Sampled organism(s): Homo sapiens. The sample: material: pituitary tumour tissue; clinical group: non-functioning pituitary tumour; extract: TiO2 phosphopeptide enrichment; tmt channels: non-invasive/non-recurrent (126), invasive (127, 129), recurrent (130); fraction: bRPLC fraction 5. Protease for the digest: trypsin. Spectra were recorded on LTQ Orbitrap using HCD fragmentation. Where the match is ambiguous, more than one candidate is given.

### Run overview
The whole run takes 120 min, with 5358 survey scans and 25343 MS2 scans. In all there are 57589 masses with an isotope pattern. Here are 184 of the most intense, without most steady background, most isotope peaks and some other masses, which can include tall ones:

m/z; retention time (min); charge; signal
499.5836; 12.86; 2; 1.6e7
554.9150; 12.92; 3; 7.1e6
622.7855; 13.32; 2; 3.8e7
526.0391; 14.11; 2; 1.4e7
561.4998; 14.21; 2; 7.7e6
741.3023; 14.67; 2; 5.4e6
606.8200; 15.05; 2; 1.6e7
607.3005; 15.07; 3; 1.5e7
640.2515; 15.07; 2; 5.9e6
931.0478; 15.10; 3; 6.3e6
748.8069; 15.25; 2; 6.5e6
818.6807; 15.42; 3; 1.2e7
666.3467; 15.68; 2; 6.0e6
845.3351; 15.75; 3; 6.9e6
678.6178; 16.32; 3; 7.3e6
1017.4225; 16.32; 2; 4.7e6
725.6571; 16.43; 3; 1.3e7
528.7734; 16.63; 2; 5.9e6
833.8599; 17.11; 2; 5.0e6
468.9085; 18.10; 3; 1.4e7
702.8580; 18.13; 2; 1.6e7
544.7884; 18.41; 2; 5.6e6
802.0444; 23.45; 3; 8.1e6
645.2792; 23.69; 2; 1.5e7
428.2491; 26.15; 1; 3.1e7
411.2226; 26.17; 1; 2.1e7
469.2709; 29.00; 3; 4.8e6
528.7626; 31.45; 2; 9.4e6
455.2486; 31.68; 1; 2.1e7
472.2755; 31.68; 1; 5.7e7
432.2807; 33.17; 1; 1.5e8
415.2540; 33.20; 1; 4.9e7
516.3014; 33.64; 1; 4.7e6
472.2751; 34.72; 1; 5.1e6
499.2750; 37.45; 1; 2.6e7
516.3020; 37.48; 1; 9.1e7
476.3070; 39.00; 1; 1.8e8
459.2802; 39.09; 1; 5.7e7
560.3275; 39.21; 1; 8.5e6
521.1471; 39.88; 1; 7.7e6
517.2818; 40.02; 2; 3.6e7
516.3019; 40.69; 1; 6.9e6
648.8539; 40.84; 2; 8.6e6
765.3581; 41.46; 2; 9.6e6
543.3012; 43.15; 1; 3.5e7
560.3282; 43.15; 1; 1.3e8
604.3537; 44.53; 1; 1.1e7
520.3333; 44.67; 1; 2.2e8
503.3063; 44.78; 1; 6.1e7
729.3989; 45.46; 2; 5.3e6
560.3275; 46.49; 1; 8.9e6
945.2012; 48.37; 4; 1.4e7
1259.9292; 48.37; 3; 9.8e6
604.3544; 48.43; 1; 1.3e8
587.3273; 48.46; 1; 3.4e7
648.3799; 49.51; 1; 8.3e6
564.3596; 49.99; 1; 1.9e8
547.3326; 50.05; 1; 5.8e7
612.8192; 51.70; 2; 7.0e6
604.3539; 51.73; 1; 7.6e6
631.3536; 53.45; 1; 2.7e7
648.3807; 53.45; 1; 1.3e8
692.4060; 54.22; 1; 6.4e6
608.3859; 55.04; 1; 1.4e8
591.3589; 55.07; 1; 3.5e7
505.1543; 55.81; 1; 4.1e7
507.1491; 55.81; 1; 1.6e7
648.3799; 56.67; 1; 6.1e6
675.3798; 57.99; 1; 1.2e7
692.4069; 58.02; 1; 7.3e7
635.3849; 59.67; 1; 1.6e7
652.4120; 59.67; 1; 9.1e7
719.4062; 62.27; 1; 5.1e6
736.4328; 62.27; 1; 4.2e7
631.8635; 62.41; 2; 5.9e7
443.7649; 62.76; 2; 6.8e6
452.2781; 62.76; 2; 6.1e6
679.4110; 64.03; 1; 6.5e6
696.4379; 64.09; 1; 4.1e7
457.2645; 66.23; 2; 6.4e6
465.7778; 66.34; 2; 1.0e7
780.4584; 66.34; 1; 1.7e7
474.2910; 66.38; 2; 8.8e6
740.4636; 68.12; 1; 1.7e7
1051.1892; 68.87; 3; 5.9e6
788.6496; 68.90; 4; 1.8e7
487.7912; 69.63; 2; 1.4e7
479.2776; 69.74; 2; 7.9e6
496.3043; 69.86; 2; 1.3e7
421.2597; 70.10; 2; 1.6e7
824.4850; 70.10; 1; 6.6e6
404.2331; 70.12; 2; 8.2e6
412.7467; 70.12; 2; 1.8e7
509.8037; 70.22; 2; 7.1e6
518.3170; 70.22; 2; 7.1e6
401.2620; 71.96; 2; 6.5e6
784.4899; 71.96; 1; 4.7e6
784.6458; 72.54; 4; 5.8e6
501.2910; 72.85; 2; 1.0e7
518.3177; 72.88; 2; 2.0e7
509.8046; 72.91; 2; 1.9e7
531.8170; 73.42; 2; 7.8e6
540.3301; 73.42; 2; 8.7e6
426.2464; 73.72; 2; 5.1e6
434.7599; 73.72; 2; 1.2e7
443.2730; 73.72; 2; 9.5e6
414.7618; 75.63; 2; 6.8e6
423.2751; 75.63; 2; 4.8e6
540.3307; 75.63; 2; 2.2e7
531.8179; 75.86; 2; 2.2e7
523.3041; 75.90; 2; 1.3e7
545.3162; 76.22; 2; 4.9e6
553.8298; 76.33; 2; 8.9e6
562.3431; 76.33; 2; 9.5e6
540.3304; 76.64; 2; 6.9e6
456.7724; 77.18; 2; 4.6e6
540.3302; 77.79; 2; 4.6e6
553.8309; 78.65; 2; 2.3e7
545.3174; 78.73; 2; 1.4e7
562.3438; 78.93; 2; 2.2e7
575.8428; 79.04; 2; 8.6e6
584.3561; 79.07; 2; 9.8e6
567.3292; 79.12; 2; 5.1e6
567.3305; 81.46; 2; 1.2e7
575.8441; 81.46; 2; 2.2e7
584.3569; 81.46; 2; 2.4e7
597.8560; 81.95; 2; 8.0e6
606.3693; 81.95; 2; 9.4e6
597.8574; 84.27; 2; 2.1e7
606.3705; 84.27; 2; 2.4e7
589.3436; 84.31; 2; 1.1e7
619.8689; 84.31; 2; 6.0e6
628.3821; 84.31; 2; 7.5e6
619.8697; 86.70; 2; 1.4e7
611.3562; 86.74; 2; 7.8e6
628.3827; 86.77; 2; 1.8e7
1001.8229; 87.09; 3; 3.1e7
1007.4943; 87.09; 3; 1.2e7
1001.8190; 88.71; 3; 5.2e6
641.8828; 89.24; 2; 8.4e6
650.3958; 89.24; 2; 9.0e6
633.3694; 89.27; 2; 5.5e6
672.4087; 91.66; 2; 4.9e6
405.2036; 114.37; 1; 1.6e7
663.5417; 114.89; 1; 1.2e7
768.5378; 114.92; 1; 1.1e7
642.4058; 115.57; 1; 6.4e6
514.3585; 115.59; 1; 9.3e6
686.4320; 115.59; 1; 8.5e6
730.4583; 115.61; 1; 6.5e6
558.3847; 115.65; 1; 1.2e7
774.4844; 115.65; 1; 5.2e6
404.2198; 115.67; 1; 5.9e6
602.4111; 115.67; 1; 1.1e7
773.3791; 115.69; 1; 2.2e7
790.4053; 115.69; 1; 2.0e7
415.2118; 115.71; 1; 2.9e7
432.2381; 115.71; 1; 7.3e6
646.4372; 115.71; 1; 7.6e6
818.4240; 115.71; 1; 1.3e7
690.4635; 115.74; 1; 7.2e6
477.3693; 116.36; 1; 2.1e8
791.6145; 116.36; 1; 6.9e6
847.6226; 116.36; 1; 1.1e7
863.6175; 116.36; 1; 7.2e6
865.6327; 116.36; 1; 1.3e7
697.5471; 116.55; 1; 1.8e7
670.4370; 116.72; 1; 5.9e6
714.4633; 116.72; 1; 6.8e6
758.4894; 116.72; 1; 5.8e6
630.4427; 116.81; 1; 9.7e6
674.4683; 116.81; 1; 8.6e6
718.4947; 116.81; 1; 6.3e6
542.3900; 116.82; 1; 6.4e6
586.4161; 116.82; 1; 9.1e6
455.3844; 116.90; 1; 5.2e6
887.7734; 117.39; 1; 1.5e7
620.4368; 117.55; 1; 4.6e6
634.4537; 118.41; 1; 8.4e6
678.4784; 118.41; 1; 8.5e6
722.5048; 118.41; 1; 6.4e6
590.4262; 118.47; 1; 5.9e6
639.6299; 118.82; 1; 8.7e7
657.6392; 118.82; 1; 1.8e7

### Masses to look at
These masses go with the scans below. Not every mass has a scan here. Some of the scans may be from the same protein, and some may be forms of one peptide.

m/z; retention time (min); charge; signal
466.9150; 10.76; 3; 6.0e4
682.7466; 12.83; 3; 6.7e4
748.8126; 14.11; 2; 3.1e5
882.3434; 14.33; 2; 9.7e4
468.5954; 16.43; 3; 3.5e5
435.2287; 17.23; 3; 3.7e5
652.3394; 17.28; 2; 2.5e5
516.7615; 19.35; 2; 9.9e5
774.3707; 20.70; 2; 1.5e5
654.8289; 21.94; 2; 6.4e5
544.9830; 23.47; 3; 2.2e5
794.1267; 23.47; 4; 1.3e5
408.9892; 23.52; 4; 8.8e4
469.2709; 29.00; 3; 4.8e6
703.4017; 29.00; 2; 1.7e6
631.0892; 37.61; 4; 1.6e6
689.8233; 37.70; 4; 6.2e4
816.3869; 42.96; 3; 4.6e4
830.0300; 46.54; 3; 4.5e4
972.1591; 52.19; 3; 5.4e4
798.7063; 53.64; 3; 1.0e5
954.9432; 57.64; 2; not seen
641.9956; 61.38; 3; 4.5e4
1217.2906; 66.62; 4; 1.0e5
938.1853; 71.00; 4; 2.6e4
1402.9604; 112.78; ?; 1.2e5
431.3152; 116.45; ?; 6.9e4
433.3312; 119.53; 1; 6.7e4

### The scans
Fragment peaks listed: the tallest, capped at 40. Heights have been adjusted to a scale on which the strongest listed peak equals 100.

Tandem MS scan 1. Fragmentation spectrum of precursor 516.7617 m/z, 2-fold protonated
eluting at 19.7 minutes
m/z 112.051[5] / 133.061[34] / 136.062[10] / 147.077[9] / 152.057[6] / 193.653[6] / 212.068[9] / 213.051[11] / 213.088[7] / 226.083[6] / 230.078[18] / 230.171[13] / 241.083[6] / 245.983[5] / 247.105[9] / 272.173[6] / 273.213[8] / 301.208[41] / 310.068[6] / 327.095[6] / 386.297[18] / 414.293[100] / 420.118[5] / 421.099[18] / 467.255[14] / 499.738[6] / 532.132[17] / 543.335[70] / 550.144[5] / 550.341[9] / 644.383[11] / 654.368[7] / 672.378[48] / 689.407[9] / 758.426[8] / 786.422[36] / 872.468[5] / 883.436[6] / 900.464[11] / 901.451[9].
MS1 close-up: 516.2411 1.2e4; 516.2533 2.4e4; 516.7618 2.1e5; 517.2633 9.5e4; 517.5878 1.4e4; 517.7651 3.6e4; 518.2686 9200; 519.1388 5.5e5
Possible sequences:
- (tmt)-ALEENNN: about even, 50%
- (tmt)-AIEENNN: about even, 50%
Source protein: Stathmin-3 (STMN3, Q9NZ72) (or a close relative)
Identified fragments under the best match:
| m/z | ion |
|---|---|
| 133.061 | y1 |
| 247.105 | y2 |
| 301.208 | b1 |
| 414.293 | b2 |
| 543.335 | b3 |
| 672.378 | b4 |
| 786.422 | b5 |
| 900.464 | b6 |
| 230.078 | y2-NH3 |
| 654.368 | b4-H2O |
| 883.436 | b6-NH3 |
| 273.213 | a1 |
| 386.297 | a2 |
| 644.383 | a4 |
| 758.426 | a5 |
| 872.468 | a6 |
| 230.171 | intact tag |

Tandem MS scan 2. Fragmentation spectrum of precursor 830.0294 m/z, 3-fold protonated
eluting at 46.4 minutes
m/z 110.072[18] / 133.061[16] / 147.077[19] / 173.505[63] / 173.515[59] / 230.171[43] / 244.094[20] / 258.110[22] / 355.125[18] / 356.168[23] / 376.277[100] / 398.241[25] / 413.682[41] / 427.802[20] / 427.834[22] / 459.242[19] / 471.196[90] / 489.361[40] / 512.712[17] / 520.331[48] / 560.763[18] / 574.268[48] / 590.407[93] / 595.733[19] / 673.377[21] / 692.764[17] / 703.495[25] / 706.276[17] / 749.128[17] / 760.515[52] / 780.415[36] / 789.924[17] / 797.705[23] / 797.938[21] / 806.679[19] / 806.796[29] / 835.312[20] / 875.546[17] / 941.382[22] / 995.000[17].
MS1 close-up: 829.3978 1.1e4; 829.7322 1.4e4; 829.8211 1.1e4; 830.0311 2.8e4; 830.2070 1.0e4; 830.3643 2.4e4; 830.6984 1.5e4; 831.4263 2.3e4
Possible sequences:
- (tmt)-GGDDHDDT(ph)SDSDSDGLTLK(tmt): about even, 45%
- (tmt)-GGDDHDDTSDS(ph)DSDGLTLK(tmt): less likely, 20%
- (tmt)-GGDDHDDTSDSDS(ph)DGLTLK(tmt): less likely, 15%
- (tmt)-GGDDHDDTS(ph)DSDSDGLTLK(tmt): less likely, 15%
Source protein: Death-inducer obliterator 1 (DIDO1, Q9BTC0)
Identified fragments under the best match:
| m/z | ion |
|---|---|
| 376.277 | y1 |
| 489.361 | y2 |
| 590.407 | y3 |
| 703.495 | y4 |
| 760.515 | y5 |
| 875.546 | y6 |
| 459.242 | b3 |
| 574.268 | b4 |
| 356.168 | b5²⁺ |
| 413.682 | b6²⁺ |
| 941.382 | b7 |
| 471.196 | b7²⁺ |
| 512.712 | b8-H3PO4²⁺ |
| 110.072 | H immonium |
| 230.171 | intact tag |

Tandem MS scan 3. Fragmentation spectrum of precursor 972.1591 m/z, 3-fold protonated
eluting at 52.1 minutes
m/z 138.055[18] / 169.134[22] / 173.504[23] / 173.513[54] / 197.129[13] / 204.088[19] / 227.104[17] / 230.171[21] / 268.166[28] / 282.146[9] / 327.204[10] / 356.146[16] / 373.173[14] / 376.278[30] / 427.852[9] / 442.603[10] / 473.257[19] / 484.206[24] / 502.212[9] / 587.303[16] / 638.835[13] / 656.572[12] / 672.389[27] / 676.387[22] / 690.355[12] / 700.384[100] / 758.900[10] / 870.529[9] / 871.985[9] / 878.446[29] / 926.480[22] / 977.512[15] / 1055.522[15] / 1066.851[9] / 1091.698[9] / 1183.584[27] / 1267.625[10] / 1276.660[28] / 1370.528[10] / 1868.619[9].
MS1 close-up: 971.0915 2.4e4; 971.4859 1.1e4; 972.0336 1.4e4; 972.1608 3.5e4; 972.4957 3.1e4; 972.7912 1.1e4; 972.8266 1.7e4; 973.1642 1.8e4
Possible sequences:
- (tmt)-AGDNIPEEQPVASTPTTVSDGENK(tmt): highly likely, 90%
Source protein: Thioredoxin-related transmembrane protein 2 (TMX2, Q9Y320)
Identified fragments:
| m/z | ion |
|---|---|
| 376.278 | y1 |
| 676.387 | y4 |
| 878.446 | y6 |
| 977.512 | y7 |
| 1276.660 | y10 |
| 638.835 | y10²⁺ |
| 473.257 | b3 |
| 587.303 | b4 |
| 700.384 | b5 |
| 926.480 | b7 |
| 1055.522 | b8 |
| 1183.584 | b9 |
| 672.389 | a5 |
| 169.134 | int(PV-CO) |
| 197.129 | int(PV) |
| 227.104 | int(PE) |
| 268.166 | int(PVA) |
| 356.146 | int(PEE) |
| 484.206 | int(PEEQ) |
| 230.171 | intact tag |

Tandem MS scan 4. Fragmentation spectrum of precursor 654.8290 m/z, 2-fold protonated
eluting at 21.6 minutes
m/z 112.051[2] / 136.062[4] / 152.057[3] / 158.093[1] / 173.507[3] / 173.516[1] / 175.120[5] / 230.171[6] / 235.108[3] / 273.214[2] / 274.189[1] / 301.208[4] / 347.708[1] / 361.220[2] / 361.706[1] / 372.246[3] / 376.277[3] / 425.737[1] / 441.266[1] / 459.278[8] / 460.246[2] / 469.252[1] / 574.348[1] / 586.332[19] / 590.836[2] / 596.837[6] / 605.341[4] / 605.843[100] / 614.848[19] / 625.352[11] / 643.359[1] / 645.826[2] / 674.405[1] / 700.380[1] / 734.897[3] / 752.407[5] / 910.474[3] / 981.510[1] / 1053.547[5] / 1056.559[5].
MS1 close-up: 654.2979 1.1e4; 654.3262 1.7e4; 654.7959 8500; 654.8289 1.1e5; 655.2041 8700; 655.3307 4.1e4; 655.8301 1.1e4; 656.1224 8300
Possible sequences:
- (tmt)-AASPS(ph)PQSVR: almost certain, 99%
Source protein: Serine/arginine repetitive matrix protein 1 (SRRM1, Q8IYB3)
Identified fragments:
| m/z | ion |
|---|---|
| 175.120 | y1 |
| 274.189 | y2 |
| 361.220 | y3 |
| 586.332 | y5 |
| 301.208 | b1 |
| 372.246 | b2 |
| 459.278 | b3 |
| 158.093 | y1-NH3 |
| 752.407 | y7-H3PO4 |
| 910.474 | y9-H3PO4 |
| 441.266 | b3-H2O |
| 625.352 | b5-H3PO4 |
| 273.214 | a1 |
| 605.843 | precursor-H3PO4²⁺ |
| 645.826 | precursor-H2O²⁺ |
| 230.171 | intact tag |

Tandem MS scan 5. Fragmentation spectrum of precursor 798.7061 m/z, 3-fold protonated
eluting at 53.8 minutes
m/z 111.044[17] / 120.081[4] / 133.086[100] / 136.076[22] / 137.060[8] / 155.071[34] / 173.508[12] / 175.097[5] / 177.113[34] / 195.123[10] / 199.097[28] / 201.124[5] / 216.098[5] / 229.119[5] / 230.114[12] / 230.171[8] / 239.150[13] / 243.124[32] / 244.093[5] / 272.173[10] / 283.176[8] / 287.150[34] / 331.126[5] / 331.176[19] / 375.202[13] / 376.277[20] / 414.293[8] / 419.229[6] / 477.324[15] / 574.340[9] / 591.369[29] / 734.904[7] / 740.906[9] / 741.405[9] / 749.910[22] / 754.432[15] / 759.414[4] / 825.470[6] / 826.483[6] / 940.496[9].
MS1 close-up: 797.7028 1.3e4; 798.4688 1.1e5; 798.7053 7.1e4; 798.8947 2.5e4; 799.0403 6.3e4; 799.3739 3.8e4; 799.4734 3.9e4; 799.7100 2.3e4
Possible sequences:
- TQFNNNEYSQDLDAYNTK(tmt): highly likely, 90%
Source protein: Apolipoprotein B-100 (APOB, P04114)
Identified fragments:
| m/z | ion |
|---|---|
| 376.277 | y1 |
| 477.324 | y2 |
| 591.369 | y3 |
| 754.432 | y4 |
| 825.470 | y5 |
| 940.496 | y6 |
| 230.114 | b2 |
| 574.340 | y3-NH3 |
| 331.126 | int(SQD) |
| 120.081 | F immonium |
| 136.076 | Y immonium |
| 230.171 | intact tag |

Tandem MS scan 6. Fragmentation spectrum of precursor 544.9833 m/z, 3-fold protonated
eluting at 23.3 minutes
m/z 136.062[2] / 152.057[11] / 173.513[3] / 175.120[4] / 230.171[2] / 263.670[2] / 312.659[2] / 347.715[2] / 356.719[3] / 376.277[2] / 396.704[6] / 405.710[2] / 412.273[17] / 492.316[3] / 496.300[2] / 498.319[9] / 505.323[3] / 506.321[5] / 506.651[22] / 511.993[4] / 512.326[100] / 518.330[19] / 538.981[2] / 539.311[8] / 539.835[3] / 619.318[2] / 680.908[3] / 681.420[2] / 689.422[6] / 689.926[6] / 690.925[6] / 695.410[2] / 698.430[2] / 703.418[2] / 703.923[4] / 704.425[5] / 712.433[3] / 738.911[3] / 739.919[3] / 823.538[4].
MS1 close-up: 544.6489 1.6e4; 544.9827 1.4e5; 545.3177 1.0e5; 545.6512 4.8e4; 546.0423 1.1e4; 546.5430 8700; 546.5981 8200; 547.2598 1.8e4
Possible sequences:
- (tmt)-ARS(ph)VSPPPK(tmt)R: more likely than not, 80%
- (tmt)-ARSVS(ph)PPPK(tmt)R: less likely, 10%
Source protein: Serine/arginine-rich splicing factor 6 (SRSF6, Q13247)
Identified fragments under the best match:
| m/z | ion |
|---|---|
| 175.120 | y1 |
| 823.538 | y5 |
| 412.273 | y5²⁺ |
| 505.323 | y7²⁺ |
| 312.659 | b3²⁺ |
| 405.710 | b5²⁺ |
| 539.835 | y8-H3PO4²⁺ |
| 263.670 | b3-H3PO4²⁺ |
| 712.433 | b5-H3PO4 |
| 356.719 | b5-H3PO4²⁺ |
| 396.704 | b5-H2O²⁺ |
| 512.326 | precursor-H3PO4³⁺ |
| 538.981 | precursor-H2O³⁺ |
| 539.311 | precursor-NH3³⁺ |
| 230.171 | intact tag |

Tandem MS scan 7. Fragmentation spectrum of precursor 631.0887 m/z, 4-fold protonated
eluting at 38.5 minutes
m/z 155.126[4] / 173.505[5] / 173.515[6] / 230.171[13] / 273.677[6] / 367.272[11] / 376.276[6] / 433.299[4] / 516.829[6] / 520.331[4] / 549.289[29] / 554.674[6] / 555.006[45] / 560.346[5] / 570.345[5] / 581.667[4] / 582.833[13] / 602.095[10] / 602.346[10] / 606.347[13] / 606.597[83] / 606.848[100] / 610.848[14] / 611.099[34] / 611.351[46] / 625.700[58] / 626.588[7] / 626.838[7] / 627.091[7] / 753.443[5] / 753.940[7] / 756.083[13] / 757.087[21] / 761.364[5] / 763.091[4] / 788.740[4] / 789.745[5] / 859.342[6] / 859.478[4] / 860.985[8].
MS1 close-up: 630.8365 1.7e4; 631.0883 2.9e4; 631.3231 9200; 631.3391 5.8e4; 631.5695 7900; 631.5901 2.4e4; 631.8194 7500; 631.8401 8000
Possible sequences:
- (tmt)-SYS(ph)PDGK(tmt)ESPSDK(tmt)K(tmt): more likely than not, 80%
- (tmt)-S(ph)YSPDGK(tmt)ESPSDK(tmt)K(tmt): less likely, 5%
Source protein: Matrin-3 (MATR3, P43243)
Identified fragments under the best match:
| m/z | ion |
|---|---|
| 376.276 | y1 |
| 367.272 | y2²⁺ |
| 516.829 | y5²⁺ |
| 560.346 | y6²⁺ |
| 555.006 | y9³⁺ |
| 625.700 | y11³⁺ |
| 859.342 | b5 |
| 549.289 | b3-H3PO4 |
| 761.364 | b5-H3PO4 |
| 606.597 | precursor-H3PO4⁴⁺ |
| 626.588 | precursor-H2O⁴⁺ |
| 626.838 | precursor-NH3⁴⁺ |
| 230.171 | intact tag |
| 606.848 | precursor-H3PO4⁴⁺ isotope |
| 627.091 | precursor-NH3⁴⁺ isotope |

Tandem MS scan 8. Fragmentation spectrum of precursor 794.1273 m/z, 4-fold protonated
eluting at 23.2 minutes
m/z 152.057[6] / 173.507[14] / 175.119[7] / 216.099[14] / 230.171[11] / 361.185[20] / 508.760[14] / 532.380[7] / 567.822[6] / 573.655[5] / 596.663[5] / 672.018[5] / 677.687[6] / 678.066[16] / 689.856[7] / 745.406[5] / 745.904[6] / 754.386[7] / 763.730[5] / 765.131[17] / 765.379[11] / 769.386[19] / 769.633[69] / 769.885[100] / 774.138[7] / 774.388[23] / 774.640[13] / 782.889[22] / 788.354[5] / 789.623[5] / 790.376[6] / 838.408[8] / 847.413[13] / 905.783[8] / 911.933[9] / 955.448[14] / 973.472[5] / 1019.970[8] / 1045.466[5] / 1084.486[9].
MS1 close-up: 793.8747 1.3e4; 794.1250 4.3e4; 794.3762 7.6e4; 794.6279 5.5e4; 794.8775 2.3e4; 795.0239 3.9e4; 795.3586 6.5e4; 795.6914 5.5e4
Possible sequences:
- (tmt)-AAEEQGDDQDS(ph)EK(tmt)SK(tmt)PAGSDGER: less likely, 30%
- (tmt)-AAEEQGDDQDSEK(tmt)S(ph)K(tmt)PAGSDGER: less likely, 30%
- none of these: about even, 40%
Source protein: Heterogeneous nuclear ribonucleoprotein U-like protein 2 (HNRNPUL2, Q1KMD3), if the peptide is right
Identified fragments under the best match:
| m/z | ion |
|---|---|
| 175.119 | y1 |
| 361.185 | y3 |
| 788.354 | y8 |
| 573.655 | y12³⁺ |
| 1045.466 | b8 |
| 769.633 | precursor-H3PO4⁴⁺ |
| 789.623 | precursor-H2O⁴⁺ |
| 216.099 | int(AGS) |
| 230.171 | intact tag |
| 769.885 | precursor-H3PO4⁴⁺ isotope |

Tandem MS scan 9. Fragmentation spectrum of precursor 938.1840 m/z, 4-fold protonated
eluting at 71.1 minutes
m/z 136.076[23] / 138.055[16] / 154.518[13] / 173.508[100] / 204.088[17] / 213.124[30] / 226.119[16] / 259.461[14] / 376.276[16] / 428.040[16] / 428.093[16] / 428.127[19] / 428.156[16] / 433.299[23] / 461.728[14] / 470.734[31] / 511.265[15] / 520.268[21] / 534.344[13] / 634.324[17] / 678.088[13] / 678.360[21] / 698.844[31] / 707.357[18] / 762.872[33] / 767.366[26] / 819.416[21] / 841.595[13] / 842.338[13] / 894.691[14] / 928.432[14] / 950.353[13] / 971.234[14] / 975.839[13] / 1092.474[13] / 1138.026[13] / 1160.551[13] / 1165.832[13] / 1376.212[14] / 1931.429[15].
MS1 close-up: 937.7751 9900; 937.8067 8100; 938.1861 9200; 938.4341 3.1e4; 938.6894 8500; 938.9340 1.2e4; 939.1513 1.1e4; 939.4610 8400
Possible sequences:
- (tmt)-DIDHETVVEEQIIGENSPPDY(ph)SEYM(ox)TGK(tmt): less likely, 35%
- (tmt)-DIDHETVVEEQIIGENSPPDYSEY(ph)M(ox)TGK(tmt): less likely, 30%
- (tmt)-DIDHETVVEEQIIGENS(ph)PPDYSEYM(ox)TGK(tmt): less likely, 20%
- none of these: less likely, 15%
Source protein: Transcriptional repressor protein YY1 (YY1, P25490)
Identified fragments under the best match:
| m/z | ion |
|---|---|
| 376.276 | y1 |
| 433.299 | y2 |
| 534.344 | y3 |
| 470.734 | b6²⁺ |
| 520.268 | b7²⁺ |
| 634.324 | b9²⁺ |
| 698.844 | b10²⁺ |
| 762.872 | b11²⁺ |
| 819.416 | b12²⁺ |
| 461.728 | b6-H2O²⁺ |
| 511.265 | b7-H2O²⁺ |
| 136.076 | Y immonium |

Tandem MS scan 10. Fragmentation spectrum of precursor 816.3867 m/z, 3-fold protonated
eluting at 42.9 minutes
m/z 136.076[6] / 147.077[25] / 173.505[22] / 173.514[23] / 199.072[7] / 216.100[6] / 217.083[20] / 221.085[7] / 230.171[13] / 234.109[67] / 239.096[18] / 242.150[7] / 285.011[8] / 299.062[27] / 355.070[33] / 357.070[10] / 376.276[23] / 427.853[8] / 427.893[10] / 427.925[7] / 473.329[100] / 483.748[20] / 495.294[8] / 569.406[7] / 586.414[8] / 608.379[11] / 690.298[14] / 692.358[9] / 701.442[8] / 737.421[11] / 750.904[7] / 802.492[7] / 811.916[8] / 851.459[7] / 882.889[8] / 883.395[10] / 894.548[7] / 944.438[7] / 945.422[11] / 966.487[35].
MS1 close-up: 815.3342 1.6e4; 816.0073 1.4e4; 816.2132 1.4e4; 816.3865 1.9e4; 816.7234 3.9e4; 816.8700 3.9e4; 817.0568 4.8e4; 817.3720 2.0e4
Possible sequences:
- (tmt)-QHLENDPGS(ph)NEDTDIPK(tmt): highly likely, 95%
Source protein: Thioredoxin-like protein 1 (TXNL1, O43396)
Identified fragments:
| m/z | ion |
|---|---|
| 376.276 | y1 |
| 473.329 | y2 |
| 586.414 | y3 |
| 701.442 | y4 |
| 802.492 | y5 |
| 495.294 | b2 |
| 608.379 | b3 |
| 737.421 | b4 |
| 851.459 | b5 |
| 966.487 | b6 |
| 483.748 | b6²⁺ |
| 692.358 | y11-H3PO4²⁺ |
| 230.171 | intact tag |

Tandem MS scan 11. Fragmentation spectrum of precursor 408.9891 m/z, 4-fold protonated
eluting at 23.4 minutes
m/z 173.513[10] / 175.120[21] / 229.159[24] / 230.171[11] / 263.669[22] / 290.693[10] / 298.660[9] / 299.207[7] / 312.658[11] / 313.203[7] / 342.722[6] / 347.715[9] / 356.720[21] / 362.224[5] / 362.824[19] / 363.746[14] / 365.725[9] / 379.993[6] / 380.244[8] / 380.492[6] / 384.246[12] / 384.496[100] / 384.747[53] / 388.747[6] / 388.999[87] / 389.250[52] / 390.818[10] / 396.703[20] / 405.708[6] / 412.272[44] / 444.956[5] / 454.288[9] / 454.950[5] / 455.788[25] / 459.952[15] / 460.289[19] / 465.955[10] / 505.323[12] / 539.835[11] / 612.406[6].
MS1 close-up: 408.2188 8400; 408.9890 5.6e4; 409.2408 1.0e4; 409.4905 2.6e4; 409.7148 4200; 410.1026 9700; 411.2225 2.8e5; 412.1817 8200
Possible sequences:
- (tmt)-ARS(ph)VSPPPK(tmt)R: almost certain, 99%
Source protein: Serine/arginine-rich splicing factor 6 (SRSF6, Q13247)
Identified fragments:
| m/z | ion |
|---|---|
| 175.120 | y1 |
| 363.746 | y4²⁺ |
| 412.272 | y5²⁺ |
| 455.788 | y6²⁺ |
| 505.323 | y7²⁺ |
| 229.159 | b2²⁺ |
| 312.658 | b3²⁺ |
| 405.708 | b5²⁺ |
| 612.406 | y3-NH3 |
| 539.835 | y8-H3PO4²⁺ |
| 263.669 | b3-H3PO4²⁺ |
| 313.203 | b4-H3PO4²⁺ |
| 356.720 | b5-H3PO4²⁺ |
| 396.703 | b5-H2O²⁺ |
| 384.496 | precursor-H3PO4⁴⁺ |
| 230.171 | intact tag |
| 384.747 | precursor-H3PO4⁴⁺ isotope |

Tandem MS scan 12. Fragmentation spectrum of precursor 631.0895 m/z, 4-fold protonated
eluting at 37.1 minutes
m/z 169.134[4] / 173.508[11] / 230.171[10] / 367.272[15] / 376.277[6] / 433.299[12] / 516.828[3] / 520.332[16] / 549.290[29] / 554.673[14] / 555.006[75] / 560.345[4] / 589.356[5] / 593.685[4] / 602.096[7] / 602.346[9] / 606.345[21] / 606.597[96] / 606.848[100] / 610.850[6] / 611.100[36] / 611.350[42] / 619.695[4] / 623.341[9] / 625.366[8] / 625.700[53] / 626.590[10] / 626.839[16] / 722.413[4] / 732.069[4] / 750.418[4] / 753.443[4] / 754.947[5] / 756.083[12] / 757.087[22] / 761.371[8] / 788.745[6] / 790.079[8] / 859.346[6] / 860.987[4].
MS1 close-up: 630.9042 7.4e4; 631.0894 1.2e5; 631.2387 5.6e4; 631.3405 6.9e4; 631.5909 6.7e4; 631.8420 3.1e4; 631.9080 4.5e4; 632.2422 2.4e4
Possible sequences:
- (tmt)-SYS(ph)PDGK(tmt)ESPSDK(tmt)K(tmt): more likely than not, 80%
- (tmt)-S(ph)YSPDGK(tmt)ESPSDK(tmt)K(tmt): less likely, 5%
Source protein: Matrin-3 (MATR3, P43243)
Identified fragments under the best match:
| m/z | ion |
|---|---|
| 376.277 | y1 |
| 367.272 | y2²⁺ |
| 516.828 | y5²⁺ |
| 560.345 | y6²⁺ |
| 555.006 | y9³⁺ |
| 625.700 | y11³⁺ |
| 859.346 | b5 |
| 549.290 | b3-H3PO4 |
| 761.371 | b5-H3PO4 |
| 606.597 | precursor-H3PO4⁴⁺ |
| 626.590 | precursor-H2O⁴⁺ |
| 626.839 | precursor-NH3⁴⁺ |
| 230.171 | intact tag |
| 606.848 | precursor-H3PO4⁴⁺ isotope |

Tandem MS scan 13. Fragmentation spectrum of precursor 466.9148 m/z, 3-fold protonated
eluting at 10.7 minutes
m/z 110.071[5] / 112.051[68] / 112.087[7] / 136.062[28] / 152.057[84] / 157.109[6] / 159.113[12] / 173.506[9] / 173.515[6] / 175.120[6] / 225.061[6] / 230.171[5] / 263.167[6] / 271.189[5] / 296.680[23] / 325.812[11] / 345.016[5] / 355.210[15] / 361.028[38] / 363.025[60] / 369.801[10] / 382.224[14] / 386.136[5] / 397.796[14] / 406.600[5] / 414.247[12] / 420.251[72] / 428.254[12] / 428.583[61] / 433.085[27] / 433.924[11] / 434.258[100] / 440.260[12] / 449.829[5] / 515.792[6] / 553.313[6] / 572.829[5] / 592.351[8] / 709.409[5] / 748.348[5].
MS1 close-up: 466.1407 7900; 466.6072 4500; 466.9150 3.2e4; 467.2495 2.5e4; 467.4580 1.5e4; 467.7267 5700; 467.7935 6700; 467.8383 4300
Possible sequences:
- (tmt)-RHS(ph)PSPRPR: highly likely, 90%
Source protein: Serine/arginine repetitive matrix protein 1 (SRRM1, Q8IYB3)
Identified fragments:
| m/z | ion |
|---|---|
| 175.120 | y1 |
| 263.167 | y4²⁺ |
| 709.409 | y6 |
| 355.210 | y6²⁺ |
| 157.109 | y1-H2O |
| 592.351 | b3-H3PO4 |
| 296.680 | b3-H3PO4²⁺ |
| 434.258 | precursor-H3PO4³⁺ |
| 110.071 | H immonium |
| 112.087 | R-NH3 immonium |
| 230.171 | intact tag |

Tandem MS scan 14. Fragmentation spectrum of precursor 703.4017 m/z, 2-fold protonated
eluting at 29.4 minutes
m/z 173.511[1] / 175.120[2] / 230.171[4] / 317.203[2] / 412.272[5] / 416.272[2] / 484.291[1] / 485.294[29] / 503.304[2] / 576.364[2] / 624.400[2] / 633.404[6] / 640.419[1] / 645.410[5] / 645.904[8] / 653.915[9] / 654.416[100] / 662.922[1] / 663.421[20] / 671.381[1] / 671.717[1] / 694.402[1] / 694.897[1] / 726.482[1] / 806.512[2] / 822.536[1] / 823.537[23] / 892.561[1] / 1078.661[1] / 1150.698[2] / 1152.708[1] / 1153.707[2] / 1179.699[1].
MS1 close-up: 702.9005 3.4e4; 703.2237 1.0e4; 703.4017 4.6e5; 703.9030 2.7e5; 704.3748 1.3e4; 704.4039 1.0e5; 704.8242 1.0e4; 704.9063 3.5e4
Possible sequences:
- (tmt)-SVS(ph)PPPK(tmt)R: almost certain, 99%
Source protein: Serine/arginine-rich splicing factor 6 (SRSF6, Q13247)
Identified fragments:
| m/z | ion |
|---|---|
| 175.120 | y1 |
| 726.482 | y4 |
| 823.537 | y5 |
| 412.272 | y5²⁺ |
| 317.203 | b1 |
| 416.272 | b2 |
| 806.512 | y5-NH3 |
| 892.561 | y6-H3PO4 |
| 485.294 | b3-H3PO4 |
| 654.416 | precursor-H3PO4²⁺ |
| 694.402 | precursor-H2O²⁺ |
| 694.897 | precursor-NH3²⁺ |
| 230.171 | intact tag |

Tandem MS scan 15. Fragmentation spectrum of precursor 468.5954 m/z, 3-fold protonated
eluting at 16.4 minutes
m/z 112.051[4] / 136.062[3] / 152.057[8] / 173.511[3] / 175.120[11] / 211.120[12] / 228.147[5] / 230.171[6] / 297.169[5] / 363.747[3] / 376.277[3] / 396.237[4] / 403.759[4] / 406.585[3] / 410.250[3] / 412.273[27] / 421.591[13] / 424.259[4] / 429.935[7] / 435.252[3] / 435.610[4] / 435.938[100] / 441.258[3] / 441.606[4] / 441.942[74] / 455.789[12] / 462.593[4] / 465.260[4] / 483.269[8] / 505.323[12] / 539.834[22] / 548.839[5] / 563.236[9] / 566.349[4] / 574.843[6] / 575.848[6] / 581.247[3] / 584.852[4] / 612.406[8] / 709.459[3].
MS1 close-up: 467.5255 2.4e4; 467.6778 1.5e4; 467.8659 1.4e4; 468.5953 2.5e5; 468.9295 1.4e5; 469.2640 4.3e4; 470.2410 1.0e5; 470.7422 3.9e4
Possible sequences:
- (tmt)-S(ph)PSPPPK(tmt)R: highly likely, 90%
Source protein: Serine/arginine repetitive matrix protein 1 (SRRM1, Q8IYB3)
Identified fragments:
| m/z | ion |
|---|---|
| 175.120 | y1 |
| 363.747 | y4²⁺ |
| 412.273 | y5²⁺ |
| 455.789 | y6²⁺ |
| 612.406 | y3-NH3 |
| 709.459 | y4-NH3 |
| 403.759 | y5-NH3²⁺ |
| 566.349 | b7-H3PO4²⁺ |
| 435.938 | precursor-H3PO4³⁺ |
| 462.593 | precursor-H2O³⁺ |
| 230.171 | intact tag |

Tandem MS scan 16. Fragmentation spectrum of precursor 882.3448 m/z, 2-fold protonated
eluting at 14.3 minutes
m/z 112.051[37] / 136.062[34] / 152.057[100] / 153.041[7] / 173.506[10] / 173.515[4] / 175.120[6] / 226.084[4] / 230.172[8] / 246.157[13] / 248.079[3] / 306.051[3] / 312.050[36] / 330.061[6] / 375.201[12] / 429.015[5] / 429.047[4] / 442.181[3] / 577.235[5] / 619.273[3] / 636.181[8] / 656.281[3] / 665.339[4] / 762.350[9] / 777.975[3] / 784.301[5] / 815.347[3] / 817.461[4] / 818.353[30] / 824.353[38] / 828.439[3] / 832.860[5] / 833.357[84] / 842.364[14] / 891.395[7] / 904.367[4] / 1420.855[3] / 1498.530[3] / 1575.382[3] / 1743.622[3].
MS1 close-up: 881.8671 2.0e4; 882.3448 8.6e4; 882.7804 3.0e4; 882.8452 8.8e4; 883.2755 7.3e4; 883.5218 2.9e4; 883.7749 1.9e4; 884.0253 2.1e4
Possible sequences:
- (tmt)-SGSGEDESS(ph)EDEAR: about even, 50%
- (tmt)-SGSGEDES(ph)SEDEAR: about even, 40%
Source protein: RNA polymerase II-associated factor 1 homolog (PAF1, Q8N7H5)
Identified fragments under the best match:
| m/z | ion |
|---|---|
| 175.120 | y1 |
| 246.157 | y2 |
| 375.201 | y3 |
| 619.273 | y5 |
| 762.350 | b6 |
| 891.395 | b7 |
| 904.367 | y8-H3PO4 |
| 833.357 | precursor-H3PO4²⁺ |
| 230.172 | intact tag |

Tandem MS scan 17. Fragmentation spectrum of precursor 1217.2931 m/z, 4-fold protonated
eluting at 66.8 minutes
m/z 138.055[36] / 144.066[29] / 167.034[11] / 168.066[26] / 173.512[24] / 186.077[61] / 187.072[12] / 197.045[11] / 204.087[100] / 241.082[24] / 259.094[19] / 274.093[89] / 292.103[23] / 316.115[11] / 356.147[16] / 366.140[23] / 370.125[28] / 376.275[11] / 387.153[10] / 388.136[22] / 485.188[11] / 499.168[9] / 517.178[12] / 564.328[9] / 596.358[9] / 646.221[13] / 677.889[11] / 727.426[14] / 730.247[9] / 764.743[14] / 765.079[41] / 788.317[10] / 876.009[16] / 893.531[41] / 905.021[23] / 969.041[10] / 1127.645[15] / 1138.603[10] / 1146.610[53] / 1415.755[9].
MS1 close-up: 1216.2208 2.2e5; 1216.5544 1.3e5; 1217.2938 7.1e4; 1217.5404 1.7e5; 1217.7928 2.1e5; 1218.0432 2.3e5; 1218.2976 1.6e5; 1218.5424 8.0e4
Possible sequences: unassigned

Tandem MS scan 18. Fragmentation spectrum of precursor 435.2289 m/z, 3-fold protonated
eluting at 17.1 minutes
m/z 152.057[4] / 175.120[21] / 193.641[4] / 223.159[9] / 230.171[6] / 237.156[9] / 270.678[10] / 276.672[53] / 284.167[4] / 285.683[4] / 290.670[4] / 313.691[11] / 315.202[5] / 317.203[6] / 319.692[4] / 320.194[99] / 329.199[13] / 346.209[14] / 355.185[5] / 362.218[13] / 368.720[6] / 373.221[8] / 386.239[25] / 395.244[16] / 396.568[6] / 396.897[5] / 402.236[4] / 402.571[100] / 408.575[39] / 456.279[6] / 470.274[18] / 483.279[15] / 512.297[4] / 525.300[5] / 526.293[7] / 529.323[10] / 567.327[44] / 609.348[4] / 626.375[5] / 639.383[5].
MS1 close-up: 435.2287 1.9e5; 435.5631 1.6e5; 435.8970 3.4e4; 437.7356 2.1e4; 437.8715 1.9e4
Possible sequences:
- (tmt)-RSPS(ph)PPPTR: almost certain, 99%
Source protein: Serine/arginine repetitive matrix protein 1 (SRRM1, Q8IYB3)
Identified fragments:
| m/z | ion |
|---|---|
| 175.120 | y1 |
| 373.221 | y3 |
| 470.274 | y4 |
| 567.327 | y5 |
| 284.167 | y5²⁺ |
| 193.641 | b1²⁺ |
| 237.156 | b2²⁺ |
| 285.683 | b3²⁺ |
| 456.279 | b2-NH3 |
| 639.383 | b4-H3PO4 |
| 320.194 | b4-H3PO4²⁺ |
| 368.720 | b5-H3PO4²⁺ |
| 402.571 | precursor-H3PO4³⁺ |
| 230.171 | intact tag |

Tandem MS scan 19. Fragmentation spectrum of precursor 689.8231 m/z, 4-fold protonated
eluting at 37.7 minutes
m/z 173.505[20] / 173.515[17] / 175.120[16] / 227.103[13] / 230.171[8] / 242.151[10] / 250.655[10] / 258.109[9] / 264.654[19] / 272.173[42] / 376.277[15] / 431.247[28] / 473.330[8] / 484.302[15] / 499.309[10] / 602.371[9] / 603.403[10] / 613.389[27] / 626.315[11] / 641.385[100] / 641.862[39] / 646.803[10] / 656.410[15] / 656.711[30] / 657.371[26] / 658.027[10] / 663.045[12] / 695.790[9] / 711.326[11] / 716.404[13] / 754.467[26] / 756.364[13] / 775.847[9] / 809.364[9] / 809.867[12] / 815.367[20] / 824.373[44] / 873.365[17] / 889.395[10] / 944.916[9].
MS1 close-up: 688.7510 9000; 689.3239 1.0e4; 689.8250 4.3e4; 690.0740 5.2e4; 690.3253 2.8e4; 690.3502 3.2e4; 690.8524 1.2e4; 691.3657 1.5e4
Possible sequences:
- (tmt)-GGSPIIQEPEEPSEHREESS(ph)PR: more likely than not, 75%
- (tmt)-GGSPIIQEPEEPSEHREES(ph)SPR: less likely, 10%
- (tmt)-GGSPIIQEPEEPS(ph)EHREESSPR: less likely, 5%
Source protein: Ankyrin-2 (ANK2, Q01484)
Identified fragments under the best match:
| m/z | ion |
|---|---|
| 175.120 | y1 |
| 272.173 | y2 |
| 695.790 | y11²⁺ |
| 873.365 | y14²⁺ |
| 431.247 | b3 |
| 641.385 | b5 |
| 754.467 | b6 |
| 646.803 | y11-H3PO4²⁺ |
| 711.326 | y12-H3PO4²⁺ |
| 775.847 | y13-H3PO4²⁺ |
| 824.373 | y14-H3PO4²⁺ |
| 613.389 | a5 |
| 227.103 | int(EP) |
| 242.151 | int(IQ) |
| 258.109 | int(QE) |
| 230.171 | intact tag |

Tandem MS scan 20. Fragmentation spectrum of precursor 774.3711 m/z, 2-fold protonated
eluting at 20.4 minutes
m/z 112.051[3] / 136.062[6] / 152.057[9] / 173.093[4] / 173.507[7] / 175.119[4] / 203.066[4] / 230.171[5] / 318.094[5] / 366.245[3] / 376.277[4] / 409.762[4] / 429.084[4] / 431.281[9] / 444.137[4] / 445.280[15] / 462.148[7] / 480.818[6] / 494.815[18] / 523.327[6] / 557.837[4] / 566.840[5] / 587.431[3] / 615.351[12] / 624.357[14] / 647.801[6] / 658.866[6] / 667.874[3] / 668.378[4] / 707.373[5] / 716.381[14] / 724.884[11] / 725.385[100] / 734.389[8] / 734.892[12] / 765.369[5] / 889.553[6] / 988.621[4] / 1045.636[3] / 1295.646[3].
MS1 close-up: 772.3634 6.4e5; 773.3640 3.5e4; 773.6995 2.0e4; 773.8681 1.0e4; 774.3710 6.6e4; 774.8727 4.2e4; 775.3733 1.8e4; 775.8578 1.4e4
Possible sequences:
- (tmt)-K(tmt)GSSAVGSDS(ph)D: highly likely, 90%
- (tmt)-K(tmt)GSSAVGS(ph)DSD: less likely, 5%
Source protein: Integrator complex subunit 3 (INTS3, Q68E01)
Identified fragments under the best match:
| m/z | ion |
|---|---|
| 587.431 | b1 |
| 889.553 | b5 |
| 445.280 | b5²⁺ |
| 988.621 | b6 |
| 494.815 | b6²⁺ |
| 1045.636 | b7 |
| 523.327 | b7²⁺ |
| 566.840 | b8²⁺ |
| 624.357 | b9²⁺ |
| 203.066 | y2-H3PO4 |
| 318.094 | y3-H3PO4 |
| 462.148 | y5-H3PO4 |
| 557.837 | b8-H2O²⁺ |
| 615.351 | b9-H2O²⁺ |
| 658.866 | b10-H3PO4²⁺ |
| 725.385 | precursor-H3PO4²⁺ |
| 765.369 | precursor-H2O²⁺ |
| 230.171 | intact tag |

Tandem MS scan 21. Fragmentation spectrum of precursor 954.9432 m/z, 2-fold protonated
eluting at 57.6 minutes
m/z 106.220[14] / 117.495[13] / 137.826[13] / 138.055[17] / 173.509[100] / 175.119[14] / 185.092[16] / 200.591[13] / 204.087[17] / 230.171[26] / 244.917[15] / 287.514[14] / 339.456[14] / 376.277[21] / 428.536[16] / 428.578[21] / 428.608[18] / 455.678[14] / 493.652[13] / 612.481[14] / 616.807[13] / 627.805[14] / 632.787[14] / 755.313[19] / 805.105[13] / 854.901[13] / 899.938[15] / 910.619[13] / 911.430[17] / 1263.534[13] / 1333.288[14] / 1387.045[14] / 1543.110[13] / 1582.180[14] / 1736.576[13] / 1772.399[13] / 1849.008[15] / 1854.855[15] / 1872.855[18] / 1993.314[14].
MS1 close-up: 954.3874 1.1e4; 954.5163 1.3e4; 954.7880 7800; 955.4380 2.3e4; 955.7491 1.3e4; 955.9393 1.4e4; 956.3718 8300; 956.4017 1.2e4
Possible sequences: unassigned

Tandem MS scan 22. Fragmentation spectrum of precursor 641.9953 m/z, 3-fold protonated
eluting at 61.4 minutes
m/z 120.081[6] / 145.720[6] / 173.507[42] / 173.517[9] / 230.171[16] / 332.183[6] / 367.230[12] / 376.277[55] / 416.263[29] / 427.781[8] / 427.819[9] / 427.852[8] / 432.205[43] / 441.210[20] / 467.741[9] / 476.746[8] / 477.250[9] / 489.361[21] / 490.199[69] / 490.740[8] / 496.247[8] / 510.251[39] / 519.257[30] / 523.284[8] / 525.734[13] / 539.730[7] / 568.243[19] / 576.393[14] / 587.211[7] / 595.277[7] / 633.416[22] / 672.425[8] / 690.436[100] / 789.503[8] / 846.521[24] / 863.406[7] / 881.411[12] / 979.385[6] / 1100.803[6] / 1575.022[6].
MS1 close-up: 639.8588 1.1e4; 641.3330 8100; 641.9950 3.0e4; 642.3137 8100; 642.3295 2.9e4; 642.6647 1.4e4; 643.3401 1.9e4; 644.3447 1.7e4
Possible sequences:
- (tmt)-HSS(ph)WGDVGVGGSLK(tmt): about even, 55%
- (tmt)-HS(ph)SWGDVGVGGSLK(tmt): about even, 40%
Source protein: Starch-binding domain-containing protein 1 (STBD1, O95210)
Identified fragments under the best match:
| m/z | ion |
|---|---|
| 376.277 | y1 |
| 489.361 | y2 |
| 576.393 | y3 |
| 633.416 | y4 |
| 690.436 | y5 |
| 789.503 | y6 |
| 846.521 | y7 |
| 367.230 | b1 |
| 979.385 | b6 |
| 490.199 | b6²⁺ |
| 539.730 | b7²⁺ |
| 568.243 | b8²⁺ |
| 672.425 | y5-H2O |
| 523.284 | b3-H3PO4 |
| 881.411 | b6-H3PO4 |
| 441.210 | b6-H3PO4²⁺ |
| 490.740 | b7-H3PO4²⁺ |
| 519.257 | b8-H3PO4²⁺ |
| 230.171 | intact tag |

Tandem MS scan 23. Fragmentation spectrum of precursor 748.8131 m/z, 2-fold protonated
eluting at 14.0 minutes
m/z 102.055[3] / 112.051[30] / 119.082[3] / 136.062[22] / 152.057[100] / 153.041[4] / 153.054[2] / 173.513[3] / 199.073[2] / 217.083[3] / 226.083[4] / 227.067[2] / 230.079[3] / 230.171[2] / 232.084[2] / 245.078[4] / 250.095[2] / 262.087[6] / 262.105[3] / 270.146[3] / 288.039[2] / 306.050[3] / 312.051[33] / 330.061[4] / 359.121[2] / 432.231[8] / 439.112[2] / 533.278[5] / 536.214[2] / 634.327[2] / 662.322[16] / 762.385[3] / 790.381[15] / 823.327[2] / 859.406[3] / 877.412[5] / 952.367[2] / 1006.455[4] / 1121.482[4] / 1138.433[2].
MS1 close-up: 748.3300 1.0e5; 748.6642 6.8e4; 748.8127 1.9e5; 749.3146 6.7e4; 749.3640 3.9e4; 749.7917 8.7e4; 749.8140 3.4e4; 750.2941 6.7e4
Possible sequences:
- (tmt)-SDTEQSEDNNE: almost certain, 99%
Source protein: Ankyrin-2 (ANK2, Q01484)
Identified fragments:
| m/z | ion |
|---|---|
| 262.105 | y2 |
| 432.231 | b2 |
| 533.278 | b3 |
| 662.322 | b4 |
| 790.381 | b5 |
| 877.412 | b6 |
| 1006.455 | b7 |
| 1121.482 | b8 |
| 245.078 | y2-NH3 |
| 359.121 | y3-NH3 |
| 859.406 | b6-H2O |
| 634.327 | a4 |
| 762.385 | a5 |
| 102.055 | E immonium |
| 230.171 | intact tag |

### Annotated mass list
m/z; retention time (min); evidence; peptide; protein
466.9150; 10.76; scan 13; (tmt)-RHS(ph)PSPRPR; SRRM1
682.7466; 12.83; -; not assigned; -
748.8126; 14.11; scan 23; (tmt)-SDTEQSEDNNE; ANK2
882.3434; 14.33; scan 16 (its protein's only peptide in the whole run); (tmt)-SGSGEDESS(ph)EDEAR (site uncertain); PAF1 (rests on one peptide)
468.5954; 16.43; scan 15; (tmt)-S(ph)PSPPPK(tmt)R; SRRM1
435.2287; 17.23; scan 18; (tmt)-RSPS(ph)PPPTR; SRRM1
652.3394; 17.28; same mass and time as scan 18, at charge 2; (tmt)-RSPS(ph)PPPTR; SRRM1
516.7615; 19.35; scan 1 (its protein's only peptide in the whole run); (tmt)-ALEENNN (I or L uncertain); STMN3 (or a close relative) (rests on one peptide)
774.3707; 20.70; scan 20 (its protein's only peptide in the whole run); (tmt)-K(tmt)GSSAVGSDS(ph)D (site uncertain); INTS3 (rests on one peptide)
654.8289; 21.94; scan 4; (tmt)-AASPS(ph)PQSVR; SRRM1
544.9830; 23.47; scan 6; (tmt)-ARS(ph)VSPPPK(tmt)R (site uncertain); SRSF6
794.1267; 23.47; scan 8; (tmt)-AAEEQGDDQDS(ph)EK(tmt)SK(tmt)PAGSDGER (only a guess); HNRNPUL2, if the peptide is right
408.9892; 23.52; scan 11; (tmt)-ARS(ph)VSPPPK(tmt)R; SRSF6
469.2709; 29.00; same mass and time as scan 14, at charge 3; (tmt)-SVS(ph)PPPK(tmt)R; SRSF6
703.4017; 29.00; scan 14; (tmt)-SVS(ph)PPPK(tmt)R; SRSF6
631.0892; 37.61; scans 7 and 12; (tmt)-SYS(ph)PDGK(tmt)ESPSDK(tmt)K(tmt) (site uncertain); MATR3
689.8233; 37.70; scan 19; (tmt)-GGSPIIQEPEEPSEHREESS(ph)PR (site uncertain); ANK2
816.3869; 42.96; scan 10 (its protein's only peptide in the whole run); (tmt)-QHLENDPGS(ph)NEDTDIPK(tmt); TXNL1 (rests on one peptide)
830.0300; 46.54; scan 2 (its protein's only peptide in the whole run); (tmt)-GGDDHDDT(ph)SDSDSDGLTLK(tmt) (site uncertain); DIDO1 (rests on one peptide)
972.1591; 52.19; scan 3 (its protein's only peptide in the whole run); (tmt)-AGDNIPEEQPVASTPTTVSDGENK(tmt); TMX2 (rests on one peptide)
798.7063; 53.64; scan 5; TQFNNNEYSQDLDAYNTK(tmt); APOB
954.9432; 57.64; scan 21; not assigned; -
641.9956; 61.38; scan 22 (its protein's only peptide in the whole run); (tmt)-HSS(ph)WGDVGVGGSLK(tmt) (site uncertain); STBD1 (rests on one peptide)
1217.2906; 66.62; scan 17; not assigned; -
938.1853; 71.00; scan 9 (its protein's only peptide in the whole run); (tmt)-DIDHETVVEEQIIGENSPPDY(ph)SEYM(ox)TGK(tmt) (site uncertain); YY1 (rests on one peptide)
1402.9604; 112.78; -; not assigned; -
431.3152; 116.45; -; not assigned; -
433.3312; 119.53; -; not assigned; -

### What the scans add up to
- Scans 4, 13, 15 and 18: 4 peptides of Serine/arginine repetitive matrix protein 1 (SRRM1, Q8IYB3). These scans cover residues 548-556, 605-612, 681-689 and 736-745 of its 904 residues.
- Scans 6, 11 and 14: 2 peptides of Serine/arginine-rich splicing factor 6 (SRSF6, Q13247). These scans cover residues 312-321 of its 344 residues.
- Scans 19 and 23: 2 peptides of Ankyrin-2 (ANK2, Q01484). These scans cover residues 3821-3842 and 3947-3957 of its 3957 residues.